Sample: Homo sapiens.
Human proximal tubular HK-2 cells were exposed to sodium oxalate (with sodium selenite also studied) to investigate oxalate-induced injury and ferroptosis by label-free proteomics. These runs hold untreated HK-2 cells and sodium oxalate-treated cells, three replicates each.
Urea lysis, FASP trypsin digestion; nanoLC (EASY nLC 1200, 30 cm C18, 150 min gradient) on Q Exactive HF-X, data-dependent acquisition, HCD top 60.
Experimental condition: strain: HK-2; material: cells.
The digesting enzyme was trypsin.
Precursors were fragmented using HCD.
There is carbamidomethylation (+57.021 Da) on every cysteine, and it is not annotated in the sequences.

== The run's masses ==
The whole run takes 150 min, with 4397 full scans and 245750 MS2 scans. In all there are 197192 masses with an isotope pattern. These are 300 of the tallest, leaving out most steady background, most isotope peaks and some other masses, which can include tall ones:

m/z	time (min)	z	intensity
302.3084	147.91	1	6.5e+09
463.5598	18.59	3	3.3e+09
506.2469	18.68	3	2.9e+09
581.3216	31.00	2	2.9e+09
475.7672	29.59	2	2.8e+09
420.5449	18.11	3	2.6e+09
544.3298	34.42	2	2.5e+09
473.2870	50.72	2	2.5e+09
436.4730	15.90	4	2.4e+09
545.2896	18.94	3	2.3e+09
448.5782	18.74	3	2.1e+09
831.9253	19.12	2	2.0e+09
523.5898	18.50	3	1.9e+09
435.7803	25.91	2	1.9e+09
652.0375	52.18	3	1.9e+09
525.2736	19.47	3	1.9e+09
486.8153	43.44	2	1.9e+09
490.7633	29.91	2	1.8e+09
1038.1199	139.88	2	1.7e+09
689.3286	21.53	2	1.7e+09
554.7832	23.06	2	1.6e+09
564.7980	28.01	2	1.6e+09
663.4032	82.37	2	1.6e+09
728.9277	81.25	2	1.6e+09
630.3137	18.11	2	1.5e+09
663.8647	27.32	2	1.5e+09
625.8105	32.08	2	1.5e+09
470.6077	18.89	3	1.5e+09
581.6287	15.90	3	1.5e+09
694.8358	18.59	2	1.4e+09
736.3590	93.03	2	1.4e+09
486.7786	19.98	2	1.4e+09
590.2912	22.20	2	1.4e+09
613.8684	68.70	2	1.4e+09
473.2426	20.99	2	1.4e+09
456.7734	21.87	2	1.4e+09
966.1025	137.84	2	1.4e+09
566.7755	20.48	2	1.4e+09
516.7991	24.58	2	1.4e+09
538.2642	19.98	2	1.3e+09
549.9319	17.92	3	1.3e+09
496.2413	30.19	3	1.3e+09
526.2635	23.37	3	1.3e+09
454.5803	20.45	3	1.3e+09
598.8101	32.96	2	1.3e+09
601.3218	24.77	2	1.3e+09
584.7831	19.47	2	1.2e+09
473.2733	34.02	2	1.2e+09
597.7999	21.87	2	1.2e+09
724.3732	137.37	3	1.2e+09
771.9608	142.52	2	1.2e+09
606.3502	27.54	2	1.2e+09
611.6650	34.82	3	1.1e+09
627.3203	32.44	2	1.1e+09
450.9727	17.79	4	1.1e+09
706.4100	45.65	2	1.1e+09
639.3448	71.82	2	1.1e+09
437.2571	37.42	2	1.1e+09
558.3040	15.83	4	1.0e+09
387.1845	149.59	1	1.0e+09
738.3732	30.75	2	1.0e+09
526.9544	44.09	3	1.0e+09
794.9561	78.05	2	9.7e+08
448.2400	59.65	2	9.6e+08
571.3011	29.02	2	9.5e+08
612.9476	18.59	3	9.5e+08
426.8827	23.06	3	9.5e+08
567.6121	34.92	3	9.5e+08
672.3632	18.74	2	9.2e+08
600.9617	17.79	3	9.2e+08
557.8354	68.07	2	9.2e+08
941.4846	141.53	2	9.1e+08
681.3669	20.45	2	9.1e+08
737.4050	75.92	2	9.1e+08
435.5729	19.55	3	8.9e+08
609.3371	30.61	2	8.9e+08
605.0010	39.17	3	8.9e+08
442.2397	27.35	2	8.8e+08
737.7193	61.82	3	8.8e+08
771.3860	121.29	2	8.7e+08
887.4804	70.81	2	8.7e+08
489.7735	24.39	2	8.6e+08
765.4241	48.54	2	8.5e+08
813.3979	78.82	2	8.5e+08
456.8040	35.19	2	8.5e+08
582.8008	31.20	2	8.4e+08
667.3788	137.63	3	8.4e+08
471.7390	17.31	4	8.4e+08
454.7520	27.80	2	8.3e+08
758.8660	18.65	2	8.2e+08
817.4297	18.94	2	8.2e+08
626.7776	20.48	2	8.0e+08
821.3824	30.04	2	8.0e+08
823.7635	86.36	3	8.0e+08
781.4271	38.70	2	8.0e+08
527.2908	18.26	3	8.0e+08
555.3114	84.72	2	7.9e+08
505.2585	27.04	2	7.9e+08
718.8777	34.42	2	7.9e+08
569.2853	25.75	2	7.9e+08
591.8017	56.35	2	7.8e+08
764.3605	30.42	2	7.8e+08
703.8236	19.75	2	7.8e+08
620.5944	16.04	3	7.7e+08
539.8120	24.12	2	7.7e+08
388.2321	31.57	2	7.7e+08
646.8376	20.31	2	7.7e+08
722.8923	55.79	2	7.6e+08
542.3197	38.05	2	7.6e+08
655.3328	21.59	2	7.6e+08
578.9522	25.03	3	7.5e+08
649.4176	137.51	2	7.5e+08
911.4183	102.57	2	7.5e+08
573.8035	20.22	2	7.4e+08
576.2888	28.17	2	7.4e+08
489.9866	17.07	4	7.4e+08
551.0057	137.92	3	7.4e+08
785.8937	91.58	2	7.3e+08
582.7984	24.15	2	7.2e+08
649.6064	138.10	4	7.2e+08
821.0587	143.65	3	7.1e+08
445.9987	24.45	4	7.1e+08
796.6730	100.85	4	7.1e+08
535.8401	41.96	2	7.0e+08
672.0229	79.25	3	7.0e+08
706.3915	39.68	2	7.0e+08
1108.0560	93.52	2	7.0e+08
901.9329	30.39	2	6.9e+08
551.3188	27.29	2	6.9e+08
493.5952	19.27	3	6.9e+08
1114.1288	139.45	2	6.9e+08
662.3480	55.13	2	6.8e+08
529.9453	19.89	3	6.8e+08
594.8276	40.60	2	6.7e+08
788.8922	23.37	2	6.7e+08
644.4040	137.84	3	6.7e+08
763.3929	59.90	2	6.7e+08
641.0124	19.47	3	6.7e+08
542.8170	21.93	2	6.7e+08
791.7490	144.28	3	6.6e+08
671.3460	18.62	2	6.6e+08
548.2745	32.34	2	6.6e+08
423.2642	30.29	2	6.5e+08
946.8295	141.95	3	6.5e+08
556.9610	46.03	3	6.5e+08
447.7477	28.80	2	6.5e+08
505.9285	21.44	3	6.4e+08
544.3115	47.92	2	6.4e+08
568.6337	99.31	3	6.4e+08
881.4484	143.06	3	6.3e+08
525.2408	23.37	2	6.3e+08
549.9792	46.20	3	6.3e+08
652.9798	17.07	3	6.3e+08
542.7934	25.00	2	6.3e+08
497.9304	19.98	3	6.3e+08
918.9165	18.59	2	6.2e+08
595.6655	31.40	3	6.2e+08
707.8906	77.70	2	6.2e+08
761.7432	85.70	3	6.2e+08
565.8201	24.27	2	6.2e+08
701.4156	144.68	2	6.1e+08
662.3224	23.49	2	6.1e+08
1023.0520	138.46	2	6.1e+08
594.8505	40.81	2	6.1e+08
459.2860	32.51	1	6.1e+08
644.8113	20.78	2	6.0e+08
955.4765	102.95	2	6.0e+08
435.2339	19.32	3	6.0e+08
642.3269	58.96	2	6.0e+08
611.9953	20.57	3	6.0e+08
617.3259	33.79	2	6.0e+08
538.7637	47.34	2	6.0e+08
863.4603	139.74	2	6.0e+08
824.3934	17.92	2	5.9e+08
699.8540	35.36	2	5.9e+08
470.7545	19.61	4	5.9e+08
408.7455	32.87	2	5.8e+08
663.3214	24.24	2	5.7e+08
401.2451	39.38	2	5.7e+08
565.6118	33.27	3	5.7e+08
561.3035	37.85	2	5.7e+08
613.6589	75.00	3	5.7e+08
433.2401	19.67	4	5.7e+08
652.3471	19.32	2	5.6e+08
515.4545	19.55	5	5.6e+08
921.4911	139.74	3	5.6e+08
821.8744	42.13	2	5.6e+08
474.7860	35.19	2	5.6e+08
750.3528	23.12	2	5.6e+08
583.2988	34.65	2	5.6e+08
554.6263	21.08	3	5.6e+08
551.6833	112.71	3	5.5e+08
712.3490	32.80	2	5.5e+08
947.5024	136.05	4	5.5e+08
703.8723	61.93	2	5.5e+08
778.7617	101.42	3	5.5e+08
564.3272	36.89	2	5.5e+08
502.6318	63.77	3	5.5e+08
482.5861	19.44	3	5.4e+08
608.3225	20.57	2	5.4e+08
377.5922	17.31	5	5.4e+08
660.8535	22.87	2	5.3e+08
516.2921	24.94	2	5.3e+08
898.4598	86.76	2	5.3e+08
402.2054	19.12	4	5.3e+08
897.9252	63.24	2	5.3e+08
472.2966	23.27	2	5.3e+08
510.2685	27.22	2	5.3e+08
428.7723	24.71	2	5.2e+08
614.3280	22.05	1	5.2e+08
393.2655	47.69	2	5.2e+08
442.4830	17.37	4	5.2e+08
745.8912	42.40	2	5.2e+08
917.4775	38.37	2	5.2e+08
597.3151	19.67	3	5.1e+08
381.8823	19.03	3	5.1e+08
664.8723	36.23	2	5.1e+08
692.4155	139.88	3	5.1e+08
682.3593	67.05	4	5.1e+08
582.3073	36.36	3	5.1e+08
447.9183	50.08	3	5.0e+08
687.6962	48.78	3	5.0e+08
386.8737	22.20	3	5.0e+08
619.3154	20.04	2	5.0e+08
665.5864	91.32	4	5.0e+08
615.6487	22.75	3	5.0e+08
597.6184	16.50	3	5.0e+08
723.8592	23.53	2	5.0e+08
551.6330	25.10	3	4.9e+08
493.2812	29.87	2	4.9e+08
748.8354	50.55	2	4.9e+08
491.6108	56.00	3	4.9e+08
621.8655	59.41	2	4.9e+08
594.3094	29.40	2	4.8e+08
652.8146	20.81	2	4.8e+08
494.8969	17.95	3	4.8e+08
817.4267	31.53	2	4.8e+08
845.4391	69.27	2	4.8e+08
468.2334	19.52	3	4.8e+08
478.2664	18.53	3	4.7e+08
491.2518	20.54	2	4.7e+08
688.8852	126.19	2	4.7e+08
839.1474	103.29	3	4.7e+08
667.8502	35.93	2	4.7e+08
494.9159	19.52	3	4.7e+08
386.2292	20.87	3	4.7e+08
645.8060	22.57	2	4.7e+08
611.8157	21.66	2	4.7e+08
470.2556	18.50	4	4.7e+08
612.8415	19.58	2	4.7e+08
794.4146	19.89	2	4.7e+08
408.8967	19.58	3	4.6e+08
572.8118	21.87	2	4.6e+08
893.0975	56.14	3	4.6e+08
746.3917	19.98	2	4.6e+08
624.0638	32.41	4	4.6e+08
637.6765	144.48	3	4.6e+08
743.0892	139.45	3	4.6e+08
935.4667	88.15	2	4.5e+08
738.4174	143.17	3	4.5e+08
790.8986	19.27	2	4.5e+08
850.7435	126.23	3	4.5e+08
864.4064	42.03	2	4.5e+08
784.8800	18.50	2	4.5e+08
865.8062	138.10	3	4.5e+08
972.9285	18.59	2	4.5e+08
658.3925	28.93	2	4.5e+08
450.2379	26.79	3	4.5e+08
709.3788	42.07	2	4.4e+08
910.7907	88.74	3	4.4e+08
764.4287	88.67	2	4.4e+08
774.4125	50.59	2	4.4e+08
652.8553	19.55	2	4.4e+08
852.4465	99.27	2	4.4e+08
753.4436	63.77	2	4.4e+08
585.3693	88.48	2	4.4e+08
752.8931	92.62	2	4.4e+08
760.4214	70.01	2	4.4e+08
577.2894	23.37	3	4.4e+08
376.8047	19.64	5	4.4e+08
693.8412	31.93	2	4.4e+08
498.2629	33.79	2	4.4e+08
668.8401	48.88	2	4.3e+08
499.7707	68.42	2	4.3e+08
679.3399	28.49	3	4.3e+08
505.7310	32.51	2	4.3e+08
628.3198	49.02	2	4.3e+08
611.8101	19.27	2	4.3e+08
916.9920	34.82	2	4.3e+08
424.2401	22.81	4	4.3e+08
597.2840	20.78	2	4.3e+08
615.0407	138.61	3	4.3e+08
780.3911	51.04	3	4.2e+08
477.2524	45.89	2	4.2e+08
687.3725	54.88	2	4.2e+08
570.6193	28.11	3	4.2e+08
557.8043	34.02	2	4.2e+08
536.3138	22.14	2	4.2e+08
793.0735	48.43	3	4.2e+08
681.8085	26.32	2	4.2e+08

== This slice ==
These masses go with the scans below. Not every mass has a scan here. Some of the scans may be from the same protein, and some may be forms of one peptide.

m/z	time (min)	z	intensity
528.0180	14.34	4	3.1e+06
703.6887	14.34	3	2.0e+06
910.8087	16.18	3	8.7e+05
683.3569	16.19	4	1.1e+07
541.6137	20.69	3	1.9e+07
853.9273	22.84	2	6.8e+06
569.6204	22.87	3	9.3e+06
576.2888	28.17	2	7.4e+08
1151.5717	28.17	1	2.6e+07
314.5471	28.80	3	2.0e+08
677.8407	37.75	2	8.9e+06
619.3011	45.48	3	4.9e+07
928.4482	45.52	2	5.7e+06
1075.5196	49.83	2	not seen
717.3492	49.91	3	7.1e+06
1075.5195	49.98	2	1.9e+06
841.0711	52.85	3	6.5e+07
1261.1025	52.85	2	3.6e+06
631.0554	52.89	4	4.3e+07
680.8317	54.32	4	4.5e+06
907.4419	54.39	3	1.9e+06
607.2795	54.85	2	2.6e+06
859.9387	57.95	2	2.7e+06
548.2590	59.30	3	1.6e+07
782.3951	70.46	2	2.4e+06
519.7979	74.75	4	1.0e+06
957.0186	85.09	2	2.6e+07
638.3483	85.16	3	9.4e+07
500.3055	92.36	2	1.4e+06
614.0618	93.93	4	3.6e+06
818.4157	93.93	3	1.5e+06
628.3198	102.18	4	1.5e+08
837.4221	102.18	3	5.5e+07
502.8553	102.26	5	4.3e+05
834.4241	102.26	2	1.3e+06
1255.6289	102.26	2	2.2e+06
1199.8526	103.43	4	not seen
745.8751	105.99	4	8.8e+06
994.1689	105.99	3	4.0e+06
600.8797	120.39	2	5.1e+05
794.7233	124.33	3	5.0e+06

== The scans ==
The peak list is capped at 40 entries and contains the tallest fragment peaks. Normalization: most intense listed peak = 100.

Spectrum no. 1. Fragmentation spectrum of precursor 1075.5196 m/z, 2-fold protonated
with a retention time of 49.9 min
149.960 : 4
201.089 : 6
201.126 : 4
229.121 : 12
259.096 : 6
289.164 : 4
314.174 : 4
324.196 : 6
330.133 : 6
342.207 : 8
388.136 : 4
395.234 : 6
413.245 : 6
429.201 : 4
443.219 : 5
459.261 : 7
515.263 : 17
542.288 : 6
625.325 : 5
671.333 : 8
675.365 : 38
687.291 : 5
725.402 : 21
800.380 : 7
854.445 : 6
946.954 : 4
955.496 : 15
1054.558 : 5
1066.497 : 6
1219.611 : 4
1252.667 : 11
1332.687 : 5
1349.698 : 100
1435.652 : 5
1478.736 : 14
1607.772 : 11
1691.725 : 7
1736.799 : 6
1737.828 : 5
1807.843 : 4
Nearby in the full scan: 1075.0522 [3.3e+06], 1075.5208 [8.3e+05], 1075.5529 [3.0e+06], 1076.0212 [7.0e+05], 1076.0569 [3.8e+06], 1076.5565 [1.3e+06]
Annotated peaks: y4 = 459.261 | y10 = 1219.611 | y12 +TD = 1435.652 | y16^2 = 946.954 | b14 = 1691.725 | p-H2O^2 = 1066.497
Candidate: EQWGTLTDCVVMRDPNTK
Probability correct: 55%

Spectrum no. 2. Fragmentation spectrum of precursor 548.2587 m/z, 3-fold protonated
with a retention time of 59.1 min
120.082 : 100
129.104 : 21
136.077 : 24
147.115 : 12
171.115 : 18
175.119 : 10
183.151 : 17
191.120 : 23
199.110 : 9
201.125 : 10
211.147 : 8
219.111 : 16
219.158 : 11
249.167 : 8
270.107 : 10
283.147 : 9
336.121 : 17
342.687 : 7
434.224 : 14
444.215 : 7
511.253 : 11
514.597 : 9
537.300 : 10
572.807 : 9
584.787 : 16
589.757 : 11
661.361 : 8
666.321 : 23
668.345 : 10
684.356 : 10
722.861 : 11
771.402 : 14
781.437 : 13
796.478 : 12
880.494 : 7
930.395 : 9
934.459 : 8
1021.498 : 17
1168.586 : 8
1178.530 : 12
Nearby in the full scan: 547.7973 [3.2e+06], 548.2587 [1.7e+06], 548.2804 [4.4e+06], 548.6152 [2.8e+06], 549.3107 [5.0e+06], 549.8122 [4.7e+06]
Annotated peaks: y1 +K = 147.115 | y8 = 930.395 | y10^2 +TF = 589.757 | b2 +FA = 219.111 | y1-H2O = 129.104 | a2 = 191.120 | imm F = 120.082
Candidate: FAFVTFDDHDSVDK
Probability correct: 55%

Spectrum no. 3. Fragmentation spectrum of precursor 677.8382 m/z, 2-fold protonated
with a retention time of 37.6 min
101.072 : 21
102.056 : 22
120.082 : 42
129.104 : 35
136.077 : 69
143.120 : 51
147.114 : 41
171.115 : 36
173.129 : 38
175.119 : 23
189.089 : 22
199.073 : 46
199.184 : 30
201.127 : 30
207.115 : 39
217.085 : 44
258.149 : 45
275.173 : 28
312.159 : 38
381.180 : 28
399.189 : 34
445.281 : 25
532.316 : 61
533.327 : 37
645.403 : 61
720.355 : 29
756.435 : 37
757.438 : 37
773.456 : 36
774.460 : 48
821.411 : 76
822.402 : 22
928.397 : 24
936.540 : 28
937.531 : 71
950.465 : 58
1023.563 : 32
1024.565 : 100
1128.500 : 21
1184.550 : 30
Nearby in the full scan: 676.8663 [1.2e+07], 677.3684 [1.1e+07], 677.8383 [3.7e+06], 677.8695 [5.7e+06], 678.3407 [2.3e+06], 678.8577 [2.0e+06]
Annotated peaks: y1 +R = 175.119 | y6 = 720.355 | y7 +T = 821.411 | y8 +E = 950.465 | y10 +SF = 1184.550 | b2 +GL = 171.115 | b3 +S = 258.149 | a2 = 143.120 | imm E = 102.056 | imm F = 120.082
Candidate: GLSFETTDESLR
Probability correct: 85%

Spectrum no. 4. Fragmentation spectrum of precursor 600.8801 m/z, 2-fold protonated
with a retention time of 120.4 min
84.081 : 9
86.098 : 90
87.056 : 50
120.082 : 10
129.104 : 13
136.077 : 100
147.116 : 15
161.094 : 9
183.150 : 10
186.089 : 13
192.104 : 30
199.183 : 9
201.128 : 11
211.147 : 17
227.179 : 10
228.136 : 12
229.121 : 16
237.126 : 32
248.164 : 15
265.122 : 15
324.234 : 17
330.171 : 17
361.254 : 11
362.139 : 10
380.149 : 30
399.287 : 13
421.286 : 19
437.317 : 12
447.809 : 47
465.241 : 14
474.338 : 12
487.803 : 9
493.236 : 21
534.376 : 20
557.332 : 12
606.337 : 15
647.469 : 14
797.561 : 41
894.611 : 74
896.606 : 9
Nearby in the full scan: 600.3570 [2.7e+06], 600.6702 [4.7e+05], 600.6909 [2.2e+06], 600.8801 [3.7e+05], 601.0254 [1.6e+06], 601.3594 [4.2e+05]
Annotated peaks: no ion series assigned
Candidate: not identified

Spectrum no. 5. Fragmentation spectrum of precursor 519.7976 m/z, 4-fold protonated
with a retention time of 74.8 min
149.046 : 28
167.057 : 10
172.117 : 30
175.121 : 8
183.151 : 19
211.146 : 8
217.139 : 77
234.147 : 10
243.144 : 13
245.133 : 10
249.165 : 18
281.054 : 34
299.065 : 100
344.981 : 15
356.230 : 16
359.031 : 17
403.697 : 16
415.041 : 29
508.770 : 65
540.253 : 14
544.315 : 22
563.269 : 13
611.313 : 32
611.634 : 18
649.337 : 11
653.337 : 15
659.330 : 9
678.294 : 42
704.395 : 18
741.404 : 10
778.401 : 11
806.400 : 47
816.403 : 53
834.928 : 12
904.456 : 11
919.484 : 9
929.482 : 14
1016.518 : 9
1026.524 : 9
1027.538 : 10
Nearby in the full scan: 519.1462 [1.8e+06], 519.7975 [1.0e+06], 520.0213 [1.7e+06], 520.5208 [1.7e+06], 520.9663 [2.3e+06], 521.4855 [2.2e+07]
Annotated peaks: y2 +SK = 234.147 | y6 = 704.395 | b2 +NK = 243.144 | b3 +I = 356.230
Candidate: NKIPFKPDGVYIEEVLSK
Probability correct: 60%

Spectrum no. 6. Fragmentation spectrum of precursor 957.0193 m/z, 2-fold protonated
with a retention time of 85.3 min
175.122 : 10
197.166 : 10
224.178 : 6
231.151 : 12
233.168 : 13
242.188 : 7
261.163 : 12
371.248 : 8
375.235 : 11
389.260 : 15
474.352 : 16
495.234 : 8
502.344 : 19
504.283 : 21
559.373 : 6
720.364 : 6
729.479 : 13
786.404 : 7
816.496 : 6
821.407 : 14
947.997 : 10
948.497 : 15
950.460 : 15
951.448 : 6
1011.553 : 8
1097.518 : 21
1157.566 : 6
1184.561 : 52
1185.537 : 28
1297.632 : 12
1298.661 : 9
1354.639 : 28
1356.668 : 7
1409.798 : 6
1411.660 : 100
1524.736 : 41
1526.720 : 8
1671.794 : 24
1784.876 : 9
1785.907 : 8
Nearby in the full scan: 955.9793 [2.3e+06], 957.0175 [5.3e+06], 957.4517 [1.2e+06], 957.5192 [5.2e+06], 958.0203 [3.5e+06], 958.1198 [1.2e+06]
Compared with scan 3, the neutral mass is about 558.36 Da heavier. Recurring here: that scan's y1, y6, y7, y8 and y10. Shifted by that mass: scan 3's b2 to 729.479 (b7 here), b3 to 816.496 (b8 here).
Annotated peaks: y1 +R = 175.122 | y3 +SL = 375.235 | y4 +E = 504.283 | y6 +TD = 720.364 | y7 +T = 821.407 | y8 +E = 950.460 | y9 +F = 1097.518 | y10 +S = 1184.561 | y11 +L = 1297.632 | y12 +G = 1354.639 | y13 +G = 1411.660 | y14 +I = 1524.736 | y15 +F = 1671.794 | y16 +L = 1784.876 | b2 +KL = 242.188 | b3 +F = 389.260 | b4 +I = 502.344 | b5 +G = 559.373 | b7 +GL = 729.479 | b8 +S = 816.496 | b2-H2O = 224.178 | b3-H2O = 371.248 | p-H2O^2 = 947.997 | p-NH3^2 = 948.497 | int LF-CO = 233.168 | int LF = 261.163
Candidate: KLFIGGLSFETTDESLR
Probability correct: 99%

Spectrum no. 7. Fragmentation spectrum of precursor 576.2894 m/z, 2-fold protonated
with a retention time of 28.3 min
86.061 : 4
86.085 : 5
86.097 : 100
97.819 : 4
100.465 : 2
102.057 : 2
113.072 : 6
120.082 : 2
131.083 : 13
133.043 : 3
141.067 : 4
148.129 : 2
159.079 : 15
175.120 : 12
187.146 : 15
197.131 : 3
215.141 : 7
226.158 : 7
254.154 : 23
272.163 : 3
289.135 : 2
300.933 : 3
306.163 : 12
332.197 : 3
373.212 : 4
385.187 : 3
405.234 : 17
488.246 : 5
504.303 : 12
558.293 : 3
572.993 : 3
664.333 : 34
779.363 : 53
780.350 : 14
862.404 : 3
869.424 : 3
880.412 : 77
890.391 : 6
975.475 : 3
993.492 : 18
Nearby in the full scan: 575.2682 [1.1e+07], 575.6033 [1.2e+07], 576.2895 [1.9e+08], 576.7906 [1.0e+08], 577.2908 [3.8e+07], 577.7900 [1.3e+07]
Annotated peaks: y1 +R = 175.120 | y2 +M = 306.163 | y3 +V = 405.234 | y4 +V = 504.303 | y5 +C = 664.333 | y6 +D = 779.363 | y7 +T = 880.412 | y8 +L = 993.492 | b2 +GT = 159.079 | b3 +L = 272.163 | b4 +T = 373.212 | y2-NH3 = 289.135 | y7-H2O = 862.404 | y8-H2O = 975.475 | y8-H2O^2 = 488.246 | b2-H2O = 141.067 | b3-H2O = 254.154 | a2 = 131.083 | int TL-CO = 187.146 | int TL-H2O = 197.131 | int TL = 215.141 | imm L/I = 86.097 | imm C(cam) = 133.043
Candidate: GTLTDCVVMR
Probability correct: 99%

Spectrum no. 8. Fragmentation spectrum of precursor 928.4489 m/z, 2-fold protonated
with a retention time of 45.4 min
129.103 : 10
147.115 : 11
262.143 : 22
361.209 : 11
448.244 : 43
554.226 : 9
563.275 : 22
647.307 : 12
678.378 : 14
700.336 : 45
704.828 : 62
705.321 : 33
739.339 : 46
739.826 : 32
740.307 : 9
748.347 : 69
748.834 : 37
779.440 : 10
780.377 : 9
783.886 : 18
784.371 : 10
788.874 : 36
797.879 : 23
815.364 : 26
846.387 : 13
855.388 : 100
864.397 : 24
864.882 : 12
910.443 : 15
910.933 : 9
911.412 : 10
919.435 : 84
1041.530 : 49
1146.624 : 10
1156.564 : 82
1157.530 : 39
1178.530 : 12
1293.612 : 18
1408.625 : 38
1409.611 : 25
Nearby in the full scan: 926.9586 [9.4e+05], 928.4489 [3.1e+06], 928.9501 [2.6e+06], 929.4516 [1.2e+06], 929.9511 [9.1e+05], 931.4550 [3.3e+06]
Annotated peaks: y1 +K = 147.115 | y2 +D = 262.143 | y3 +V = 361.209 | y4 +S = 448.244 | y5 +D = 563.275 | y6 +H = 700.336 | y7 +D = 815.364 | y10 +TFD = 1178.530 | b6 = 678.378 | b7 +T = 779.440 | b9 +FD = 1041.530 | b10 +D = 1156.564 | b11 +H = 1293.612 | b11^2 = 647.307 | b12 +D = 1408.625 | b12^2 = 704.828 | b13^2 +S = 748.347 | b14^2 +V = 797.879 | b15^2 +D = 855.388 | y1-H2O = 129.103 | b13-H2O^2 = 739.339 | b13-NH3^2 = 739.826 | b14-H2O^2 = 788.874 | b15-H2O^2 = 846.387 | p-H2O^2 = 919.435
Candidate: RGFAFVTFDDHDSVDK
Probability correct: 99%

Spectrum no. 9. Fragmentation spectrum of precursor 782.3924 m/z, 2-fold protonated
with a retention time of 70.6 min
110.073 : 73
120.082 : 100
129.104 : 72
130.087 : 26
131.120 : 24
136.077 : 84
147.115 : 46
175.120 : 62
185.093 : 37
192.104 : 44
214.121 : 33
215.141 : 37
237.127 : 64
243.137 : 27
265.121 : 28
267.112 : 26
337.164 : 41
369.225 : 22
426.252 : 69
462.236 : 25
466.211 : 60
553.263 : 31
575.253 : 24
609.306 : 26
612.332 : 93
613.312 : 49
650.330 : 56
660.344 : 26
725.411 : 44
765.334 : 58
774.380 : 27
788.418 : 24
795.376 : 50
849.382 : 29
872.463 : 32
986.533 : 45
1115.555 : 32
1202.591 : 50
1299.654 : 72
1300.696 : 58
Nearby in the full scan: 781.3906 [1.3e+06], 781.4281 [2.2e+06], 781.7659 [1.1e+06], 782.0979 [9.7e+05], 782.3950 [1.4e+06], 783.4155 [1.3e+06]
Annotated peaks: y1 +R = 175.120 | y3 +PP = 369.225 | y4 +G = 426.252 | y5 +W = 612.332 | y6 +I = 725.411 | y7 +F = 872.463 | y8 +N = 986.533 | y9 +E = 1115.555 | y10 +S = 1202.591 | y11 +P = 1299.654 | y11^2 = 650.330 | b2 +YT = 265.121 | a2 = 237.127 | int PS = 185.093 | imm F = 120.082 | imm Y = 136.077
Candidate: YTPSENFIWGPPR
Probability correct: 99%

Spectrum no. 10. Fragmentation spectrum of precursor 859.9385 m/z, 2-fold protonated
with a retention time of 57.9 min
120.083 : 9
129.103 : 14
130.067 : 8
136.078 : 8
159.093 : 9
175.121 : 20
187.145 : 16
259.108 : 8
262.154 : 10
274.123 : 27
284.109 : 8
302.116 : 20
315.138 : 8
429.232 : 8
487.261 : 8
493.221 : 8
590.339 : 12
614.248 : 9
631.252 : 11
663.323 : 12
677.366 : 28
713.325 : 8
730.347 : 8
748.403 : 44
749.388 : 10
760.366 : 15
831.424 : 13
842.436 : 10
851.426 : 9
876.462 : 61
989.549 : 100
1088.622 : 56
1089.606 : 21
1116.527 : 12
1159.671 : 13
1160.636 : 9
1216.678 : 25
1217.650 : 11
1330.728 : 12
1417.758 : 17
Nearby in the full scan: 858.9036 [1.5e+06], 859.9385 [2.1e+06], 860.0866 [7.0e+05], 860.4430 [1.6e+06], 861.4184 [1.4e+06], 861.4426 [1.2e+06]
Annotated peaks: y1 +R = 175.121 | y2 +S = 262.154 | y5 +SQL = 590.339 | y6 +S = 677.366 | y7 +A = 748.403 | y8 +Q = 876.462 | y9 +L = 989.549 | y10 +V = 1088.622 | y12 +GA = 1216.678 | y13 +N = 1330.728 | y14 +S = 1417.758 | b2 +DW = 302.116 | b6 = 631.252 | b2-H2O = 284.109 | a2 = 274.123 | p-NH3^2 = 851.426 | int SNG = 259.108 | imm W = 159.093
Candidate: DWSNGAVLQASSQLSR
Probability correct: 99%

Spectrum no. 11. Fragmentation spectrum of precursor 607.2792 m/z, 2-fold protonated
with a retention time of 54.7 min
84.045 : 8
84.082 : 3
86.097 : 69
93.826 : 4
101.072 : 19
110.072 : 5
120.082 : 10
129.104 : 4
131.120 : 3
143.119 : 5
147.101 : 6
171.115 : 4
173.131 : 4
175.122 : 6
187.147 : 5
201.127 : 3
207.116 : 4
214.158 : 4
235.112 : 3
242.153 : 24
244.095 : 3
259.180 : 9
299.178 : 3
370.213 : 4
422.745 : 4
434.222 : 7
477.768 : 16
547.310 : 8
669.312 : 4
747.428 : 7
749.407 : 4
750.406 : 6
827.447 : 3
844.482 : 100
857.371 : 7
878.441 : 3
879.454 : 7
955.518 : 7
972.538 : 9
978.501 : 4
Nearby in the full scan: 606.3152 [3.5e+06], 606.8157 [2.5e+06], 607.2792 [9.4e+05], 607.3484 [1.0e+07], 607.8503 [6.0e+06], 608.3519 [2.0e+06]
Annotated peaks: y1 +R = 175.122 | y5 = 669.312 | y7 +GM = 857.371 | b2 +EN = 244.095 | imm E-H2O = 84.045 | imm L/I = 86.097 | imm F = 120.082
Candidate: ENLGMTDMFR
Probability correct: 35%

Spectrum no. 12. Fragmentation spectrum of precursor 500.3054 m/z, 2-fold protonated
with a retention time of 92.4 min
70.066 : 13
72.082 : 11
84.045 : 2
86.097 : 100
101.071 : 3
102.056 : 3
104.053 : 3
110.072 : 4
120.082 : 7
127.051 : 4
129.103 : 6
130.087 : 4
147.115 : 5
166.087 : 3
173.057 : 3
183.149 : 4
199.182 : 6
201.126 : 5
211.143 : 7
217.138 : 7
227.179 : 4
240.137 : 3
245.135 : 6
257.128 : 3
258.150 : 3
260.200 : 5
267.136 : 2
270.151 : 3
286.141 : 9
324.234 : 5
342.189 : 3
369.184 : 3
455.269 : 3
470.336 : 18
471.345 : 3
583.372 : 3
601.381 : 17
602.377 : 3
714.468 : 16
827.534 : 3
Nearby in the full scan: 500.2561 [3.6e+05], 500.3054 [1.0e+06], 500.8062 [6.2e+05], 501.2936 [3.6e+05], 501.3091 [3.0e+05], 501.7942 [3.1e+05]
Annotated peaks: y1 +K = 147.115 | y2 +L = 260.200 | y4 +PL = 470.336 | y5 +M = 601.381 | y6 +L = 714.468 | y7 +I = 827.534 | b2 +GD = 173.057 | b3 +I = 286.141 | y1-H2O = 129.103 | y1-NH3 = 130.087 | a3 = 258.150 | int IL-CO = 199.182 | int LM-CO = 217.138 | int IL = 227.179 | int LM = 245.135 | int LMP = 342.189 | imm P = 70.066 | imm L/I = 86.097 | imm M = 104.053
Candidate: GDILMPLLK
Probability correct: 99%

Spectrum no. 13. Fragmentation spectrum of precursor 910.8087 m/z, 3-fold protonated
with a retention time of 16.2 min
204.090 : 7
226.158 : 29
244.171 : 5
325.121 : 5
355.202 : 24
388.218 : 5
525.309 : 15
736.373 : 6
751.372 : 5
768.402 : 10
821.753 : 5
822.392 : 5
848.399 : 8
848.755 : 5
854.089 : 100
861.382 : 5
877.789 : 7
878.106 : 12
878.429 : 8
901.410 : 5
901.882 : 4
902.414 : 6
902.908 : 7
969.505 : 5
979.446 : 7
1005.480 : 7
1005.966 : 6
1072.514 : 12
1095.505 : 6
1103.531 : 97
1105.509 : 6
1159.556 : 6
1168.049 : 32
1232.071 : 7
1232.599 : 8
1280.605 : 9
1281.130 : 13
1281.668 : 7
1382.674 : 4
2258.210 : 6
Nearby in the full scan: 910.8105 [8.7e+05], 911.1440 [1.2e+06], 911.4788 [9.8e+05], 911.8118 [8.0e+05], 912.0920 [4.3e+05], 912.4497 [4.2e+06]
Annotated peaks: y9 = 969.505 | y18^2 = 1005.480 | y20^2 +PV = 1103.531 | y21^2 +E = 1168.049 | y23^3 +PK = 854.089 | b5 = 525.309 | b14^2 = 768.402 | y21-NH3^2 = 1159.556
Candidate: VAPKEPVEETDRPSPEPSNEAAKPR
Probability correct: 60%

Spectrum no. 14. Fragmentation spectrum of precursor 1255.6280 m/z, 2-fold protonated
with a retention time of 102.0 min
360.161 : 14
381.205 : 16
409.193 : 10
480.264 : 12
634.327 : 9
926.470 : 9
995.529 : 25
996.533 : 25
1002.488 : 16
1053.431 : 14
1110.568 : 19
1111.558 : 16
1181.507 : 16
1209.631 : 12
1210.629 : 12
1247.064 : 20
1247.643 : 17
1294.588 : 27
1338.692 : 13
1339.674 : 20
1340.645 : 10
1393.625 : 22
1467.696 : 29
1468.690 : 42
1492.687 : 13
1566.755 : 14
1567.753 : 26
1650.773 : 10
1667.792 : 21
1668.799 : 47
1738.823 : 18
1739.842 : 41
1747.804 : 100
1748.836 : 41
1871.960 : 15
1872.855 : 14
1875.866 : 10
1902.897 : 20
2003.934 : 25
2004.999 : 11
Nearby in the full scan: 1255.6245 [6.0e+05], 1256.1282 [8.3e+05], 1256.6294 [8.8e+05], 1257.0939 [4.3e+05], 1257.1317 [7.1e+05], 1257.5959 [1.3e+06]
Annotated peaks: y9 = 995.529 | y10 +D = 1110.568 | y11 +V = 1209.631 | y13 +EE = 1467.696 | y14 +V = 1566.755 | y15 +T = 1667.792 | y16 +A = 1738.823 | b4 = 409.193 | y15-NH3 = 1650.773 | y9 isotope = 996.533 | y11 isotope = 1210.629 | y13 isotope = 1468.690 | y14 isotope = 1567.753
Candidate: GFGFVTYATVEEVDAAMNARPHK
Probability correct: 90%

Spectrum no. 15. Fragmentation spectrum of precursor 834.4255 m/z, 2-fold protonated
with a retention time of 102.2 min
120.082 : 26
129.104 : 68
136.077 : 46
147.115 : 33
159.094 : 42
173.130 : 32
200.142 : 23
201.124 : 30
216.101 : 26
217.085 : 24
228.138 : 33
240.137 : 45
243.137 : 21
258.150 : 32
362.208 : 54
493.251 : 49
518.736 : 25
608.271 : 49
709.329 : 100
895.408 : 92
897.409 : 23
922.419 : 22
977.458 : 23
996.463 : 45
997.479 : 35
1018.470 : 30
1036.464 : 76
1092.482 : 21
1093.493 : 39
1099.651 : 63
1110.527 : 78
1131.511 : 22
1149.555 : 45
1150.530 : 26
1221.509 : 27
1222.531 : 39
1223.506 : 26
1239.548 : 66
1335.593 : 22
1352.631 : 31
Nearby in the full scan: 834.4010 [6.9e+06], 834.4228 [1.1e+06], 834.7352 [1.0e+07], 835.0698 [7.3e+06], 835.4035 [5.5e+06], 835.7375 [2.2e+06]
Annotated peaks: y1 +K = 147.115 | y10 = 1110.527 | b2 +TV = 201.124 | b11 = 1131.511 | y1-H2O = 129.104 | a2 = 173.130
Candidate: TVEEVDAAMNARPHK
Probability correct: 40%

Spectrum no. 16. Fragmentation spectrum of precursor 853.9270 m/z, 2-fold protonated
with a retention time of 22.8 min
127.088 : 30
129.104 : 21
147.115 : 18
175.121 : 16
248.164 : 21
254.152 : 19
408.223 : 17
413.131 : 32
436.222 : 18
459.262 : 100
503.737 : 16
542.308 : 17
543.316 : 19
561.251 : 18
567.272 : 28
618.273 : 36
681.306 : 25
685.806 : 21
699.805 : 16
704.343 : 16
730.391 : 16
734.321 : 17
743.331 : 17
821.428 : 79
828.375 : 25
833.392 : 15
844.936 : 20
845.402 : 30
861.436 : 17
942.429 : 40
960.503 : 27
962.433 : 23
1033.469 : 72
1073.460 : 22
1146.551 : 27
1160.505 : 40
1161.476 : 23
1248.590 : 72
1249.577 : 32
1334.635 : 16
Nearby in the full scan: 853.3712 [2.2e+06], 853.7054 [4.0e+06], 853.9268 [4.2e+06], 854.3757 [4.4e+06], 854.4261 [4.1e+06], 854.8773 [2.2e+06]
Compared with scan 7, the neutral mass is about 555.28 Da heavier. Shifted by that mass: scan 7's y1 to 730.391 (y6 here), y2 to 861.436 (y7 here), y3 to 960.503 (y8 here), y6 to 1334.635 (y11 here).
Annotated peaks: y1 +K = 147.115 | y2 +T = 248.164 | y4 +PN = 459.262 | y6 +RD = 730.391 | y7 +M = 861.436 | y8 +V = 960.503 | y11 +DCV = 1334.635 | b11 = 1248.590 | y1-H2O = 129.104 | b3-H2O = 254.152 | p-NH3^2 = 845.402
Candidate: GTLTDCVVMRDPNTK
Probability correct: 99%

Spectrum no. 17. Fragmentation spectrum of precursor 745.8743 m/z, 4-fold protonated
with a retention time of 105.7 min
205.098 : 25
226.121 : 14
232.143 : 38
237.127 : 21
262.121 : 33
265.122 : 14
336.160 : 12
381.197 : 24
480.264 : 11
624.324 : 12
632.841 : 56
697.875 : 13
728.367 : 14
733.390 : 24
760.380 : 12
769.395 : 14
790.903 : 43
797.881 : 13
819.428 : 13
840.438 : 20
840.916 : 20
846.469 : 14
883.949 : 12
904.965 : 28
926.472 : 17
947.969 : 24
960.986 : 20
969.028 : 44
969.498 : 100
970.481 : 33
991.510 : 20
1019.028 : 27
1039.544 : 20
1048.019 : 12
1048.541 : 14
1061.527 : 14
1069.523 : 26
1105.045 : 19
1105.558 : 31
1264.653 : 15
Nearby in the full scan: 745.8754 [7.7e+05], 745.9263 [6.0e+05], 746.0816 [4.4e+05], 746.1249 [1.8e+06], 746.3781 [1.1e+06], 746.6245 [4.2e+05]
Annotated peaks: y2 +GR = 232.143 | y12^2 = 697.875 | y13^2 +A = 733.390 | y14^2 +D = 790.903 | y15^2 +V = 840.438 | y16^2 +E = 904.965 | y18^2 +VE = 1019.028 | y19^2 +T = 1069.523 | y20^2 +A = 1105.045 | b2 +GF = 205.098 | b3 +G = 262.121 | int TYA = 336.160
Candidate: GFGFVTYATVEEVDAAMNARPHK(+43.01)VDGR
Probability correct: 30%

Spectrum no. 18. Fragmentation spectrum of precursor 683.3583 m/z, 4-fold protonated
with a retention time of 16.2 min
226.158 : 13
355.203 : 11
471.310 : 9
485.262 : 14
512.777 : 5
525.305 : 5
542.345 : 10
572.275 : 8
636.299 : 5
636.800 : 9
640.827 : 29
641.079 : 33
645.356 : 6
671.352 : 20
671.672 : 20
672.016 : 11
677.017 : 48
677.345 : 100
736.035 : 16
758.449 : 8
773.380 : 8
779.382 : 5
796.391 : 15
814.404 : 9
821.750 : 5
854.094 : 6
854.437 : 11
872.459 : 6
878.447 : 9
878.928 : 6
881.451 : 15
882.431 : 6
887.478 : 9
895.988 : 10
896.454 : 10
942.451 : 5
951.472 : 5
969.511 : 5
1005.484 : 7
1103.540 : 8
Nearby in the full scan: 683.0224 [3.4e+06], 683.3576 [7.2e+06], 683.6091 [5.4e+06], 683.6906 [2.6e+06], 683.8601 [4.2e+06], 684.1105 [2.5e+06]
Annotated peaks: y4 = 471.310 | y5 +A = 542.345 | y8 +SNE = 872.459 | y9 +P = 969.511 | y9^2 = 485.262 | y18^2 = 1005.484 | y20^2 +PV = 1103.540 | y20^3 = 736.035 | y22^3 +KE = 821.750 | y23^3 +P = 854.094 | y23^4 = 640.827 | b5 = 525.305 | b16^2 = 881.451 | y8-H2O = 854.437 | y23^4 isotope = 641.079
Candidate: VAPKEPVEETDRPSPEPSNEAAKPR
Probability correct: 90%

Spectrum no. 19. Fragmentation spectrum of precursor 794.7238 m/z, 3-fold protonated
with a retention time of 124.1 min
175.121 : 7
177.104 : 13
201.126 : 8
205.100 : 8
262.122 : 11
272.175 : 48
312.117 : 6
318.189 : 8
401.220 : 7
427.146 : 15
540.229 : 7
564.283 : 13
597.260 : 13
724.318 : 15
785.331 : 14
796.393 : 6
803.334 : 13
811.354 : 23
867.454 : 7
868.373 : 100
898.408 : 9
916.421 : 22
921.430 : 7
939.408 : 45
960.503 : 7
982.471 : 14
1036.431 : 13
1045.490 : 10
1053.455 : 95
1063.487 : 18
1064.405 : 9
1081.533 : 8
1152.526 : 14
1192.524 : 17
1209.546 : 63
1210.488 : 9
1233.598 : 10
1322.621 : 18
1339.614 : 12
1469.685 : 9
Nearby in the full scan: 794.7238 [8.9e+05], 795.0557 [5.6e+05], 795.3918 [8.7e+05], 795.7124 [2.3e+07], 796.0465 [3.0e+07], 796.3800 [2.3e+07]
Against scan 14, this peptide measures about 128.09 Da lighter. Shifted by that mass: scan 14's y10 to 982.471 (y9 here), y11 to 1081.533 (y10 here), y13 to 1339.614 (y12 here).
Annotated peaks: y7 = 796.393 | y9 +DA = 982.471 | y10 +V = 1081.533 | y12 +EE = 1339.614 | b2 +GF = 205.100 | b3 +G = 262.122 | y12-NH3 = 1322.621 | a2 = 177.104
Candidate: GFGFVTYATVEEVDAAMNARPH
Probability correct: 85%

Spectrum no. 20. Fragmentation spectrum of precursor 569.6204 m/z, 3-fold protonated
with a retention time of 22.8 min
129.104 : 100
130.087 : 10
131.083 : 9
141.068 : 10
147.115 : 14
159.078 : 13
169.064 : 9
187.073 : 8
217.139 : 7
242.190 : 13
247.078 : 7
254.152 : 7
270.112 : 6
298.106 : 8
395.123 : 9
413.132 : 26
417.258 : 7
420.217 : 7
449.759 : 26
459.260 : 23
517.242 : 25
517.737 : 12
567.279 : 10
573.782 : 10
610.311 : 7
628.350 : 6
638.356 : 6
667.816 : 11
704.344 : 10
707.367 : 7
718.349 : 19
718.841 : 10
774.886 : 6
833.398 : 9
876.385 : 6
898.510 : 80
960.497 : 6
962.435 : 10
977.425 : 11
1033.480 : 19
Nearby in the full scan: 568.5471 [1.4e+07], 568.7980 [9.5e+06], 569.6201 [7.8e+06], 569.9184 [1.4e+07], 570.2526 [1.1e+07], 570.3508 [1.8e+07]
Same neutral mass as scan 16, at another charge and at about the same time. Shared peaks include scan 16's y1, y4 and y8.
Annotated peaks: y1 +K = 147.115 | y4 +PNT = 459.260 | y8 = 960.497 | y10^2 +CV = 610.311 | y11^2 +D = 667.816 | y12^2 +T = 718.349 | y13^2 +L = 774.886 | b2 +GT = 159.078 | b10^2 = 567.279 | y1-H2O = 129.104 | y1-NH3 = 130.087 | b2-H2O = 141.068 | b3-H2O = 254.152 | a2 = 131.083
Candidate: GTLTDCVVMRDPNTK
Probability correct: 99%

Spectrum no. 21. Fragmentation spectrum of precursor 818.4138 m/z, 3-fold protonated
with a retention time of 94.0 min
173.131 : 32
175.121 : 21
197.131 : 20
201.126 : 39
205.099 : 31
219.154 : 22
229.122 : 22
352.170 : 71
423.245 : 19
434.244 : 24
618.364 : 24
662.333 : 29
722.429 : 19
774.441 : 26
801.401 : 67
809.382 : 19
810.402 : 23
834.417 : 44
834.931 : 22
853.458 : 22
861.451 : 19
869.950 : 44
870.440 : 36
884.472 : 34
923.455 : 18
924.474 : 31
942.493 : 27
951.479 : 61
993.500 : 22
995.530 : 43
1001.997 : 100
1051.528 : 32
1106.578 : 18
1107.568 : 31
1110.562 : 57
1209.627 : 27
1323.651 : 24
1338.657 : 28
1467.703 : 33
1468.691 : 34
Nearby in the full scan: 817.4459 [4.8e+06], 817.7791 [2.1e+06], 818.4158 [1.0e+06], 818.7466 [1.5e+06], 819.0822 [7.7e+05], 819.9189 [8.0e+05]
Compared with scan 14, this peptide measures about 57.02 Da lighter. Recurring here: that scan's y9, y10, y11 and y13. Moved by the same mass: scan 14's b4 to 352.170 (b3 here).
Annotated peaks: y7 = 853.458 | y8 +A = 924.474 | y9 +A = 995.530 | y10 +D = 1110.562 | y11 +V = 1209.627 | y12 +E = 1338.657 | y13 +E = 1467.703 | y15^2 +TV = 834.417 | y16^2 +A = 869.950 | y17^2 +Y = 951.479 | y18^2 +T = 1001.997 | y19^2 +V = 1051.528 | b2 +FG = 205.099 | b3 +F = 352.170 | y18-NH3^2 = 993.500 | int VT-CO = 173.131 | int VT = 201.126 | int VE = 229.122
Candidate: FGFVTYATVEEVDAAMNARPHK
Probability correct: 99%

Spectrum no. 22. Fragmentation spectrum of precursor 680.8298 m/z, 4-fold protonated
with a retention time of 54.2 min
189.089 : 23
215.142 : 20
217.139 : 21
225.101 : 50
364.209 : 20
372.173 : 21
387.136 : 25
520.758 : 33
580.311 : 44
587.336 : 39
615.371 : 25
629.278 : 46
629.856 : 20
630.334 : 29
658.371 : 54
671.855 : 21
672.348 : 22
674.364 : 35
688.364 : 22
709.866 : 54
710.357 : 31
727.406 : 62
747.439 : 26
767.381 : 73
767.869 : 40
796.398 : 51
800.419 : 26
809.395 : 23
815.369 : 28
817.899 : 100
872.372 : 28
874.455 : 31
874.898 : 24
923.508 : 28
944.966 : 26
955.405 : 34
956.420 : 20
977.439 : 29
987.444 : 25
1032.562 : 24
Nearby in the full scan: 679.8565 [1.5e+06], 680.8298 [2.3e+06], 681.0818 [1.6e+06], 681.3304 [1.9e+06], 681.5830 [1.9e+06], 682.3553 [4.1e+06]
Annotated peaks: y5 = 658.371 | y9^2 = 580.311 | y10^2 +V = 629.856 | y11^2 +C = 709.866 | y12^2 +D = 767.381 | y13^2 +T = 817.899 | y14^2 +L = 874.455 | b2 +SH = 225.101 | b3 +F = 372.173 | b5 +EQ = 629.278 | b6 +W = 815.369 | b7 +G = 872.372 | y13-NH3^2 = 809.395 | y16-NH3^2 = 944.966 | b8-H2O = 955.405 | b8-NH3 = 956.420
Candidate: SHFEQWGTLTDCVVMRDPNTK(+43.01)R
Probability correct: 40%

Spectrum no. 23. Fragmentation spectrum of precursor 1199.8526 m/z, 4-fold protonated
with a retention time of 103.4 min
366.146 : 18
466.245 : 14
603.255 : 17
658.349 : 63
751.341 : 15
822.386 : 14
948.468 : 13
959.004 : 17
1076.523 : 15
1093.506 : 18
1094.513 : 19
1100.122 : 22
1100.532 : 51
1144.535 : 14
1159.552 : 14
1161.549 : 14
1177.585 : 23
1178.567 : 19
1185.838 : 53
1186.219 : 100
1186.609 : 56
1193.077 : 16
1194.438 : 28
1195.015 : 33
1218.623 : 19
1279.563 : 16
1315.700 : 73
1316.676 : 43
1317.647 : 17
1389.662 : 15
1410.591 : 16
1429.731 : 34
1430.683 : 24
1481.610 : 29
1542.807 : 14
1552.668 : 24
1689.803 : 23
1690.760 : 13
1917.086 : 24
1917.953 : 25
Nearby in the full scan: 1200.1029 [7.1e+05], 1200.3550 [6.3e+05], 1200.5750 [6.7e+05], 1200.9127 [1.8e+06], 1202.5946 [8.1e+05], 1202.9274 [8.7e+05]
Annotated peaks: y3 +YQR = 466.245 | y9 = 1218.623 | y10 +P = 1315.700 | y10^2 = 658.349 | y11 +N = 1429.731 | y12 +I = 1542.807 | y33^3 = 1316.676 | b8 = 948.468 | b9 +Q = 1076.523 | b10 +T = 1177.585 | b21^2 = 1193.077 | b10-H2O = 1159.552
Candidate: TFTSQHFVQTPNKPDVTNENVFCIYQSAINPPHYELIYQR
Probability correct: 90%

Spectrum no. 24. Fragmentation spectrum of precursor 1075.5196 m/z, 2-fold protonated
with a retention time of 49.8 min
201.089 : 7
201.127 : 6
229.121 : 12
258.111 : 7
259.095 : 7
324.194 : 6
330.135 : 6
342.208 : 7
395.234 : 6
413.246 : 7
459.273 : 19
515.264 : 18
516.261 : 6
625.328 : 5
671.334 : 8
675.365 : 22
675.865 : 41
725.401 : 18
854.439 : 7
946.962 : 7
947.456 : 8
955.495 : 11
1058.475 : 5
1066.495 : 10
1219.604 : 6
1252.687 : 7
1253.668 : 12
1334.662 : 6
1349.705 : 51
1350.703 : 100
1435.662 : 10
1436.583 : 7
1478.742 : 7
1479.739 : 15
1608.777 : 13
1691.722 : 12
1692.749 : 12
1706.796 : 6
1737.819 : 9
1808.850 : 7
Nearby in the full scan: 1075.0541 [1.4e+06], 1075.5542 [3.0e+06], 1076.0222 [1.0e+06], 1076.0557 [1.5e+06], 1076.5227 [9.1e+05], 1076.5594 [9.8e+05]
Annotated peaks: y10 = 1219.604 | y12 +TD = 1435.662 | y15 +GTL = 1706.796 | y16^2 +W = 946.962 | b2 +EQ = 258.111 | b14 = 1691.722 | p-H2O^2 = 1066.495 | y16^2 isotope = 947.456
Candidate: EQWGTLTDCVVMRDPNTK
Probability correct: 55%

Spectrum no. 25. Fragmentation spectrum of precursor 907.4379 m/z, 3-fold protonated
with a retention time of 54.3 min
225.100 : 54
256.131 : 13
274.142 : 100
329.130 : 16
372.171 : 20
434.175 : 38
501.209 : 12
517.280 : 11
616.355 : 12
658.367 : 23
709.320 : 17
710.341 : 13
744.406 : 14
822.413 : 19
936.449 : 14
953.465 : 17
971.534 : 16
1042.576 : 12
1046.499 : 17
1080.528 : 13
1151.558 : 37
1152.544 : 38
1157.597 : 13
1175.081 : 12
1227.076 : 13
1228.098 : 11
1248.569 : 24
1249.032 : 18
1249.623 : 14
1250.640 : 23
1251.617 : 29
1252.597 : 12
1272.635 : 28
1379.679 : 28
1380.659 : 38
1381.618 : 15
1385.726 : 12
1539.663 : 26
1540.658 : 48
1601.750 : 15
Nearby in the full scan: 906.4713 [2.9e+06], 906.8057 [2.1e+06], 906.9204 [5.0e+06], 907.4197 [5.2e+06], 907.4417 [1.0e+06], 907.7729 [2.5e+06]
Annotated peaks: y5 = 658.367 | y16^2 = 953.465 | y17^2 +W = 1046.499 | y19^2 +EQ = 1175.081 | y20^2 +F = 1248.569 | b2 +SH = 225.100 | b3 +F = 372.171 | b4 +E = 501.209
Candidate: SHFEQWGTLTDCVVMRDPNTK(+43.01)R
Probability correct: 35%

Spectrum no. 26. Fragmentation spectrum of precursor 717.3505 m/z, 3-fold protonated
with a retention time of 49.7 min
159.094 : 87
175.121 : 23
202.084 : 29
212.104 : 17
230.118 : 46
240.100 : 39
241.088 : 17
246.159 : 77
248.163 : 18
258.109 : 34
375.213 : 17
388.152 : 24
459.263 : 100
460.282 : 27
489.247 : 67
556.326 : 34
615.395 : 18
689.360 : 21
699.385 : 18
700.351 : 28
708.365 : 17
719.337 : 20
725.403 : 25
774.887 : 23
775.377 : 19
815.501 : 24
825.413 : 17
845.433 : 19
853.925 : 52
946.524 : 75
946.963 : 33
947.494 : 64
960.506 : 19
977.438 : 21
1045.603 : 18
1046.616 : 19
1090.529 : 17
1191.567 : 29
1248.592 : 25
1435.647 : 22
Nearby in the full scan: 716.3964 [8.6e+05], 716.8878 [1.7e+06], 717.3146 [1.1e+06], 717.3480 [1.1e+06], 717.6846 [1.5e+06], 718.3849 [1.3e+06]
Compared with scan 16, this peptide measures about 443.19 Da heavier. Shared peaks include that scan's y2, y4 and y8.
Annotated peaks: y2 +TK = 248.163 | y4 +PN = 459.263 | y8 = 960.506 | y13^2 = 774.887 | y14^2 +T = 825.413 | y15^2 +G = 853.925 | y16^2 +W = 946.963 | b2 +EQ = 258.109 | b2-H2O = 240.100 | b2-NH3 = 241.088 | a2 = 230.118 | imm W = 159.094
Candidate: EQWGTLTDCVVMRDPNTK
Probability correct: 90%

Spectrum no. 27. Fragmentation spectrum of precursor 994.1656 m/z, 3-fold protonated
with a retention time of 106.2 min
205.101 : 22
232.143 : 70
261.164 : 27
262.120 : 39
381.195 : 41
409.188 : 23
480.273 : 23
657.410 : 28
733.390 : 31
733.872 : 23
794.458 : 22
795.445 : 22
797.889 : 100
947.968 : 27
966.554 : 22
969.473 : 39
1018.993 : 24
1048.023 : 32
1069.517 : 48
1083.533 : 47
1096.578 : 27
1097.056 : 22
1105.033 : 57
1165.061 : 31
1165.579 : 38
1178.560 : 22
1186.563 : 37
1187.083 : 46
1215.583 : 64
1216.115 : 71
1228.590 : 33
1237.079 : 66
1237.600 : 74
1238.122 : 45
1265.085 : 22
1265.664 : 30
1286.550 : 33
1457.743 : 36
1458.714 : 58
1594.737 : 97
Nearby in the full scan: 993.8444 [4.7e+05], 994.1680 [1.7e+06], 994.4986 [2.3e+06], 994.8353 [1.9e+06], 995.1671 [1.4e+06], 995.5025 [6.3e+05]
Annotated peaks: y2 +GR = 232.143 | y17^2 = 969.473 | y18^2 +V = 1018.993 | y19^2 +T = 1069.517 | y20^2 +A = 1105.033 | y21^2 +Y = 1186.563 | y22^2 +T = 1237.079 | b2 +GF = 205.101 | b3 +G = 262.120 | b4 +F = 409.188 | y22-NH3^2 = 1228.590 | a4 = 381.195
Candidate: GFGFVTYATVEEVDAAMNARPHK(+43.01)VDGR
Probability correct: 35%

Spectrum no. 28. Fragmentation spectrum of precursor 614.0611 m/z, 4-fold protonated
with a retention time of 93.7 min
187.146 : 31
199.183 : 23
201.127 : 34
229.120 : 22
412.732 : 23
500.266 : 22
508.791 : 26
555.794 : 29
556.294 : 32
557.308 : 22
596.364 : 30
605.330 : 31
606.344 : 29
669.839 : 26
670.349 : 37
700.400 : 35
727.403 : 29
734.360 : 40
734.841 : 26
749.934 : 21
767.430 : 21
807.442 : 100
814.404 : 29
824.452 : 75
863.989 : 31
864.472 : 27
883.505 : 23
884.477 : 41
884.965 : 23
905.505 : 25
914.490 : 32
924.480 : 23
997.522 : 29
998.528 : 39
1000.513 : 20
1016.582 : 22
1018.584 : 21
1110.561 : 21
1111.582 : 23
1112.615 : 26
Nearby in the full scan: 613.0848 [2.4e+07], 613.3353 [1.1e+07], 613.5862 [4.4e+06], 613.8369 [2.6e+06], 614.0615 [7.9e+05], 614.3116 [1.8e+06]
Annotated peaks: y8 = 924.480 | y10 +DA = 1110.561 | y12^2 +EV = 669.839 | y13^2 +E = 734.360
Candidate: FGFVTYATVEEVDAAMNARPHK
Probability correct: 60%

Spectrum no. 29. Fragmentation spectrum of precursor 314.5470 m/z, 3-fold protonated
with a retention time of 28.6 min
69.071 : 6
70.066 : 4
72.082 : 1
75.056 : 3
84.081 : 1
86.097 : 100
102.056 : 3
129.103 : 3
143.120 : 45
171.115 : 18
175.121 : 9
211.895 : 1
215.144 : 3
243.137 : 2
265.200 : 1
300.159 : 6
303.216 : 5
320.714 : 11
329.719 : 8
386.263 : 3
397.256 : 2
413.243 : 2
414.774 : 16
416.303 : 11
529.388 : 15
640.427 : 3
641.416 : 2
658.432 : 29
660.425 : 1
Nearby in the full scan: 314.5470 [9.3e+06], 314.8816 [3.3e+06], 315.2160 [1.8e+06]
Annotated peaks: no ion series assigned
Candidate: unassigned

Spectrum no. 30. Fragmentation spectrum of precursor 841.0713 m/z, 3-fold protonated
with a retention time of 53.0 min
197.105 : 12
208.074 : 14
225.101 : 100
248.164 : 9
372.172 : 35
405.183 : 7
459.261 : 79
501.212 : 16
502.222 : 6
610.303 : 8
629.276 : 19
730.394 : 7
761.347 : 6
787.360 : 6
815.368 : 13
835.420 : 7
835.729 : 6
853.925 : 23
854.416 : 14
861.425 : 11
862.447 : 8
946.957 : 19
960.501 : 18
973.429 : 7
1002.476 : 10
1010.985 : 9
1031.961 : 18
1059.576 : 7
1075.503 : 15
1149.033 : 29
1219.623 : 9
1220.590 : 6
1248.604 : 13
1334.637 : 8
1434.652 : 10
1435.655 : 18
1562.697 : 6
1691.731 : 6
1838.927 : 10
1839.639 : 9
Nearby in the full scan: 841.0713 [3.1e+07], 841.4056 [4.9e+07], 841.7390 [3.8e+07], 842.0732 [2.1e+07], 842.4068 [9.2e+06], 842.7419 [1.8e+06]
Relative to scan 26, the neutral mass is about 371.16 Da heavier. Shared peaks include scan 26's y2, y4, y8, y15^2 and y16^2. Moved by the same mass, divided by the ion's charge: that scan's b2 to 629.276 (b5 here), y14^2 to 1010.985 (y17^2 here).
Annotated peaks: y2 +TK = 248.164 | y4 +PN = 459.261 | y6 +RD = 730.394 | y7 +M = 861.425 | y8 +V = 960.501 | y9 +V = 1059.576 | y10 +C = 1219.623 | y10^2 = 610.303 | y11 +D = 1334.637 | y12 +T = 1435.655 | y15^2 +GTL = 853.925 | y16^2 +W = 946.957 | y17^2 +Q = 1010.985 | y18^2 +E = 1075.503 | y19^2 +F = 1149.033 | b2 +SH = 225.101 | b3 +F = 372.172 | b4 +E = 501.212 | b5 +Q = 629.276 | b6 +W = 815.368 | b8 +GT = 973.429 | b17^2 = 1031.961 | y17-NH3^2 = 1002.476 | a2 = 197.105 | a6 = 787.360 | int FEQ = 405.183
Candidate: SHFEQWGTLTDCVVMRDPNTK
Probability correct: 99%

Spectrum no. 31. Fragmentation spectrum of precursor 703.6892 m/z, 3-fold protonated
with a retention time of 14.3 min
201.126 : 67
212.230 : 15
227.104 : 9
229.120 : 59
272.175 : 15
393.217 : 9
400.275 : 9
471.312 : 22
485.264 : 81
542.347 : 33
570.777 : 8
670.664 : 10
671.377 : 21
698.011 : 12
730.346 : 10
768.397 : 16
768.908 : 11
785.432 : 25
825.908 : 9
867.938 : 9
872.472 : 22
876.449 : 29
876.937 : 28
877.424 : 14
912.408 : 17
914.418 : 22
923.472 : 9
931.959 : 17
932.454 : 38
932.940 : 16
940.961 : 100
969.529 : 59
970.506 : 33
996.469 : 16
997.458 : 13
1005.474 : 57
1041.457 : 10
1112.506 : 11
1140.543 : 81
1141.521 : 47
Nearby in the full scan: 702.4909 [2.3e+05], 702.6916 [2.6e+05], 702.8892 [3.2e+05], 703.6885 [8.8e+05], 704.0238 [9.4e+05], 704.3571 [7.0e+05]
Against scan 18, the neutral mass is about 621.36 Da lighter. Shared peaks include that scan's y4, y5, y8, y9, y9^2 and y18^2. Shifted by that mass, divided by the ion's charge: that scan's b16^2 to 570.777 (b10^2 here).
Annotated peaks: y2 +PR = 272.175 | y3 +K = 400.275 | y4 +A = 471.312 | y5 +A = 542.347 | y6 +E = 671.377 | y7 +N = 785.432 | y7^2 = 393.217 | y8 +S = 872.472 | y9 +P = 969.529 | y9^2 = 485.264 | y14^2 = 768.397 | y15^2 +D = 825.908 | y16^2 +T = 876.449 | y17^2 +E = 940.961 | y18^2 +E = 1005.474 | y18^3 = 670.664 | b2 +VE = 229.120 | b6 = 730.346 | b8 +PS = 914.418 | b10 +PE = 1140.543 | b10^2 = 570.777 | y16-NH3^2 = 867.938 | y17-H2O^2 = 931.959 | y17-NH3^2 = 932.454 | y18-H2O^2 = 996.469 | a2 = 201.126 | p-NH3^3 = 698.011 | int PE = 227.104
Candidate: VEETDRPSPEPSNEAAKPR
Probability correct: 99%

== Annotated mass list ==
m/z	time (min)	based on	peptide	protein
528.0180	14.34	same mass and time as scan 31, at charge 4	VEETDRPSPEPSNEAAKPR	OGFRL1
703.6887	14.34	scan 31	VEETDRPSPEPSNEAAKPR	OGFRL1
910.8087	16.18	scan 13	VAPKEPVEETDRPSPEPSNEAAKPR (uncertain)	OGFRL1, if the peptide is right
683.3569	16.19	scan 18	VAPKEPVEETDRPSPEPSNEAAKPR	OGFRL1
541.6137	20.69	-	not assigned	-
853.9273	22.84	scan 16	GTLTDCVVMRDPNTK	HNRNPA1 (or a close relative)
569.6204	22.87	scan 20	GTLTDCVVMRDPNTK	HNRNPA1 (or a close relative)
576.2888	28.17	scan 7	GTLTDCVVMR	HNRNPA1 (or a close relative)
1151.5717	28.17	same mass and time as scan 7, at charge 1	GTLTDCVVMR	HNRNPA1 (or a close relative)
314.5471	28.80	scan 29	not assigned	-
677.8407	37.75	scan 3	GLSFETTDESLR	HNRNPA1 (or a close relative)
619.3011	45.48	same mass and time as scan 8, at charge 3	RGFAFVTFDDHDSVDK	HNRNPA1 (or a close relative)
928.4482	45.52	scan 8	RGFAFVTFDDHDSVDK	HNRNPA1 (or a close relative)
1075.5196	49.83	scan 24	EQWGTLTDCVVMRDPNTK (uncertain)	HNRNPA1 (or a close relative), if the peptide is right
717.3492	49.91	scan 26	EQWGTLTDCVVMRDPNTK	HNRNPA1 (or a close relative)
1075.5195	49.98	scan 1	EQWGTLTDCVVMRDPNTK (uncertain)	HNRNPA1 (or a close relative), if the peptide is right
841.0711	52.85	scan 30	SHFEQWGTLTDCVVMRDPNTK	HNRNPA1 (or a close relative)
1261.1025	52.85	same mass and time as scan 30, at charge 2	SHFEQWGTLTDCVVMRDPNTK	HNRNPA1 (or a close relative)
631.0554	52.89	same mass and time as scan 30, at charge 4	SHFEQWGTLTDCVVMRDPNTK	HNRNPA1 (or a close relative)
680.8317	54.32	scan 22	SHFEQWGTLTDCVVMRDPNTK(+43.01)R (only a guess)	HNRNPA1 (or a close relative), if the peptide is right
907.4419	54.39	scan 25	SHFEQWGTLTDCVVMRDPNTK(+43.01)R (only a guess)	HNRNPA1 (or a close relative), if the peptide is right
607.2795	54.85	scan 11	ENLGMTDMFR (only a guess)	SERPINE1, if the peptide is right
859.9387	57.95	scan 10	DWSNGAVLQASSQLSR	GATAD2A
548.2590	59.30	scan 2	FAFVTFDDHDSVDK (uncertain)	HNRNPA1 (or a close relative), if the peptide is right
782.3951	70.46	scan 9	YTPSENFIWGPPR	OGFRL1
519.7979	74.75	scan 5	NKIPFKPDGVYIEEVLSK (uncertain)	OGFRL1, if the peptide is right
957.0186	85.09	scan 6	KLFIGGLSFETTDESLR	HNRNPA1 (or a close relative)
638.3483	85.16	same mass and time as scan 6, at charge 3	KLFIGGLSFETTDESLR	HNRNPA1 (or a close relative)
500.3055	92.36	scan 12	GDILMPLLK	GXYLT1
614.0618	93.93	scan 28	FGFVTYATVEEVDAAMNARPHK (uncertain)	HNRNPA1 (or a close relative), if the peptide is right
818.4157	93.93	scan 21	FGFVTYATVEEVDAAMNARPHK	HNRNPA1 (or a close relative)
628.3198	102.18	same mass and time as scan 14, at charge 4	GFGFVTYATVEEVDAAMNARPHK	HNRNPA1 (or a close relative)
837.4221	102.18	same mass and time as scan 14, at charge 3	GFGFVTYATVEEVDAAMNARPHK	HNRNPA1 (or a close relative)
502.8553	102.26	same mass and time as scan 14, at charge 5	GFGFVTYATVEEVDAAMNARPHK	HNRNPA1 (or a close relative)
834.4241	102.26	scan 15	TVEEVDAAMNARPHK (only a guess)	HNRNPA1 (or a close relative), if the peptide is right
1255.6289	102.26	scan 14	GFGFVTYATVEEVDAAMNARPHK	HNRNPA1 (or a close relative)
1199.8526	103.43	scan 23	TFTSQHFVQTPNKPDVTNENVFCIYQSAINPPHYELIYQR	TMEM209
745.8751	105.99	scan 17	GFGFVTYATVEEVDAAMNARPHK(+43.01)VDGR (only a guess)	HNRNPA1 (or a close relative), if the peptide is right
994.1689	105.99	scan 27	GFGFVTYATVEEVDAAMNARPHK(+43.01)VDGR (only a guess)	HNRNPA1 (or a close relative), if the peptide is right
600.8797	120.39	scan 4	not assigned	-
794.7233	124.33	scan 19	GFGFVTYATVEEVDAAMNARPH	HNRNPA1 (or a close relative)

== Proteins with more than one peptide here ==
- Scans 3, 6, 7, 8, 14, 16, 19, 20, 21, 26 and 30: 10 peptides of Heterogeneous nuclear ribonucleoprotein A1 (HNRNPA1, P09651). These scans cover residues 15-52, 56-78 and 146-161 of its 372 residues. Each could also come from a close relative. Scans 1, 2, 15, 17, 22, 24, 25, 27 and 28 may belong here too.
- Scans 9, 18 and 31: 3 peptides of Opioid growth factor receptor-like protein 1 (OGFRL1, Q5TC84). These scans cover residues 304-316 and 368-392 of its 451 residues. Scans 5 and 13 may belong here too.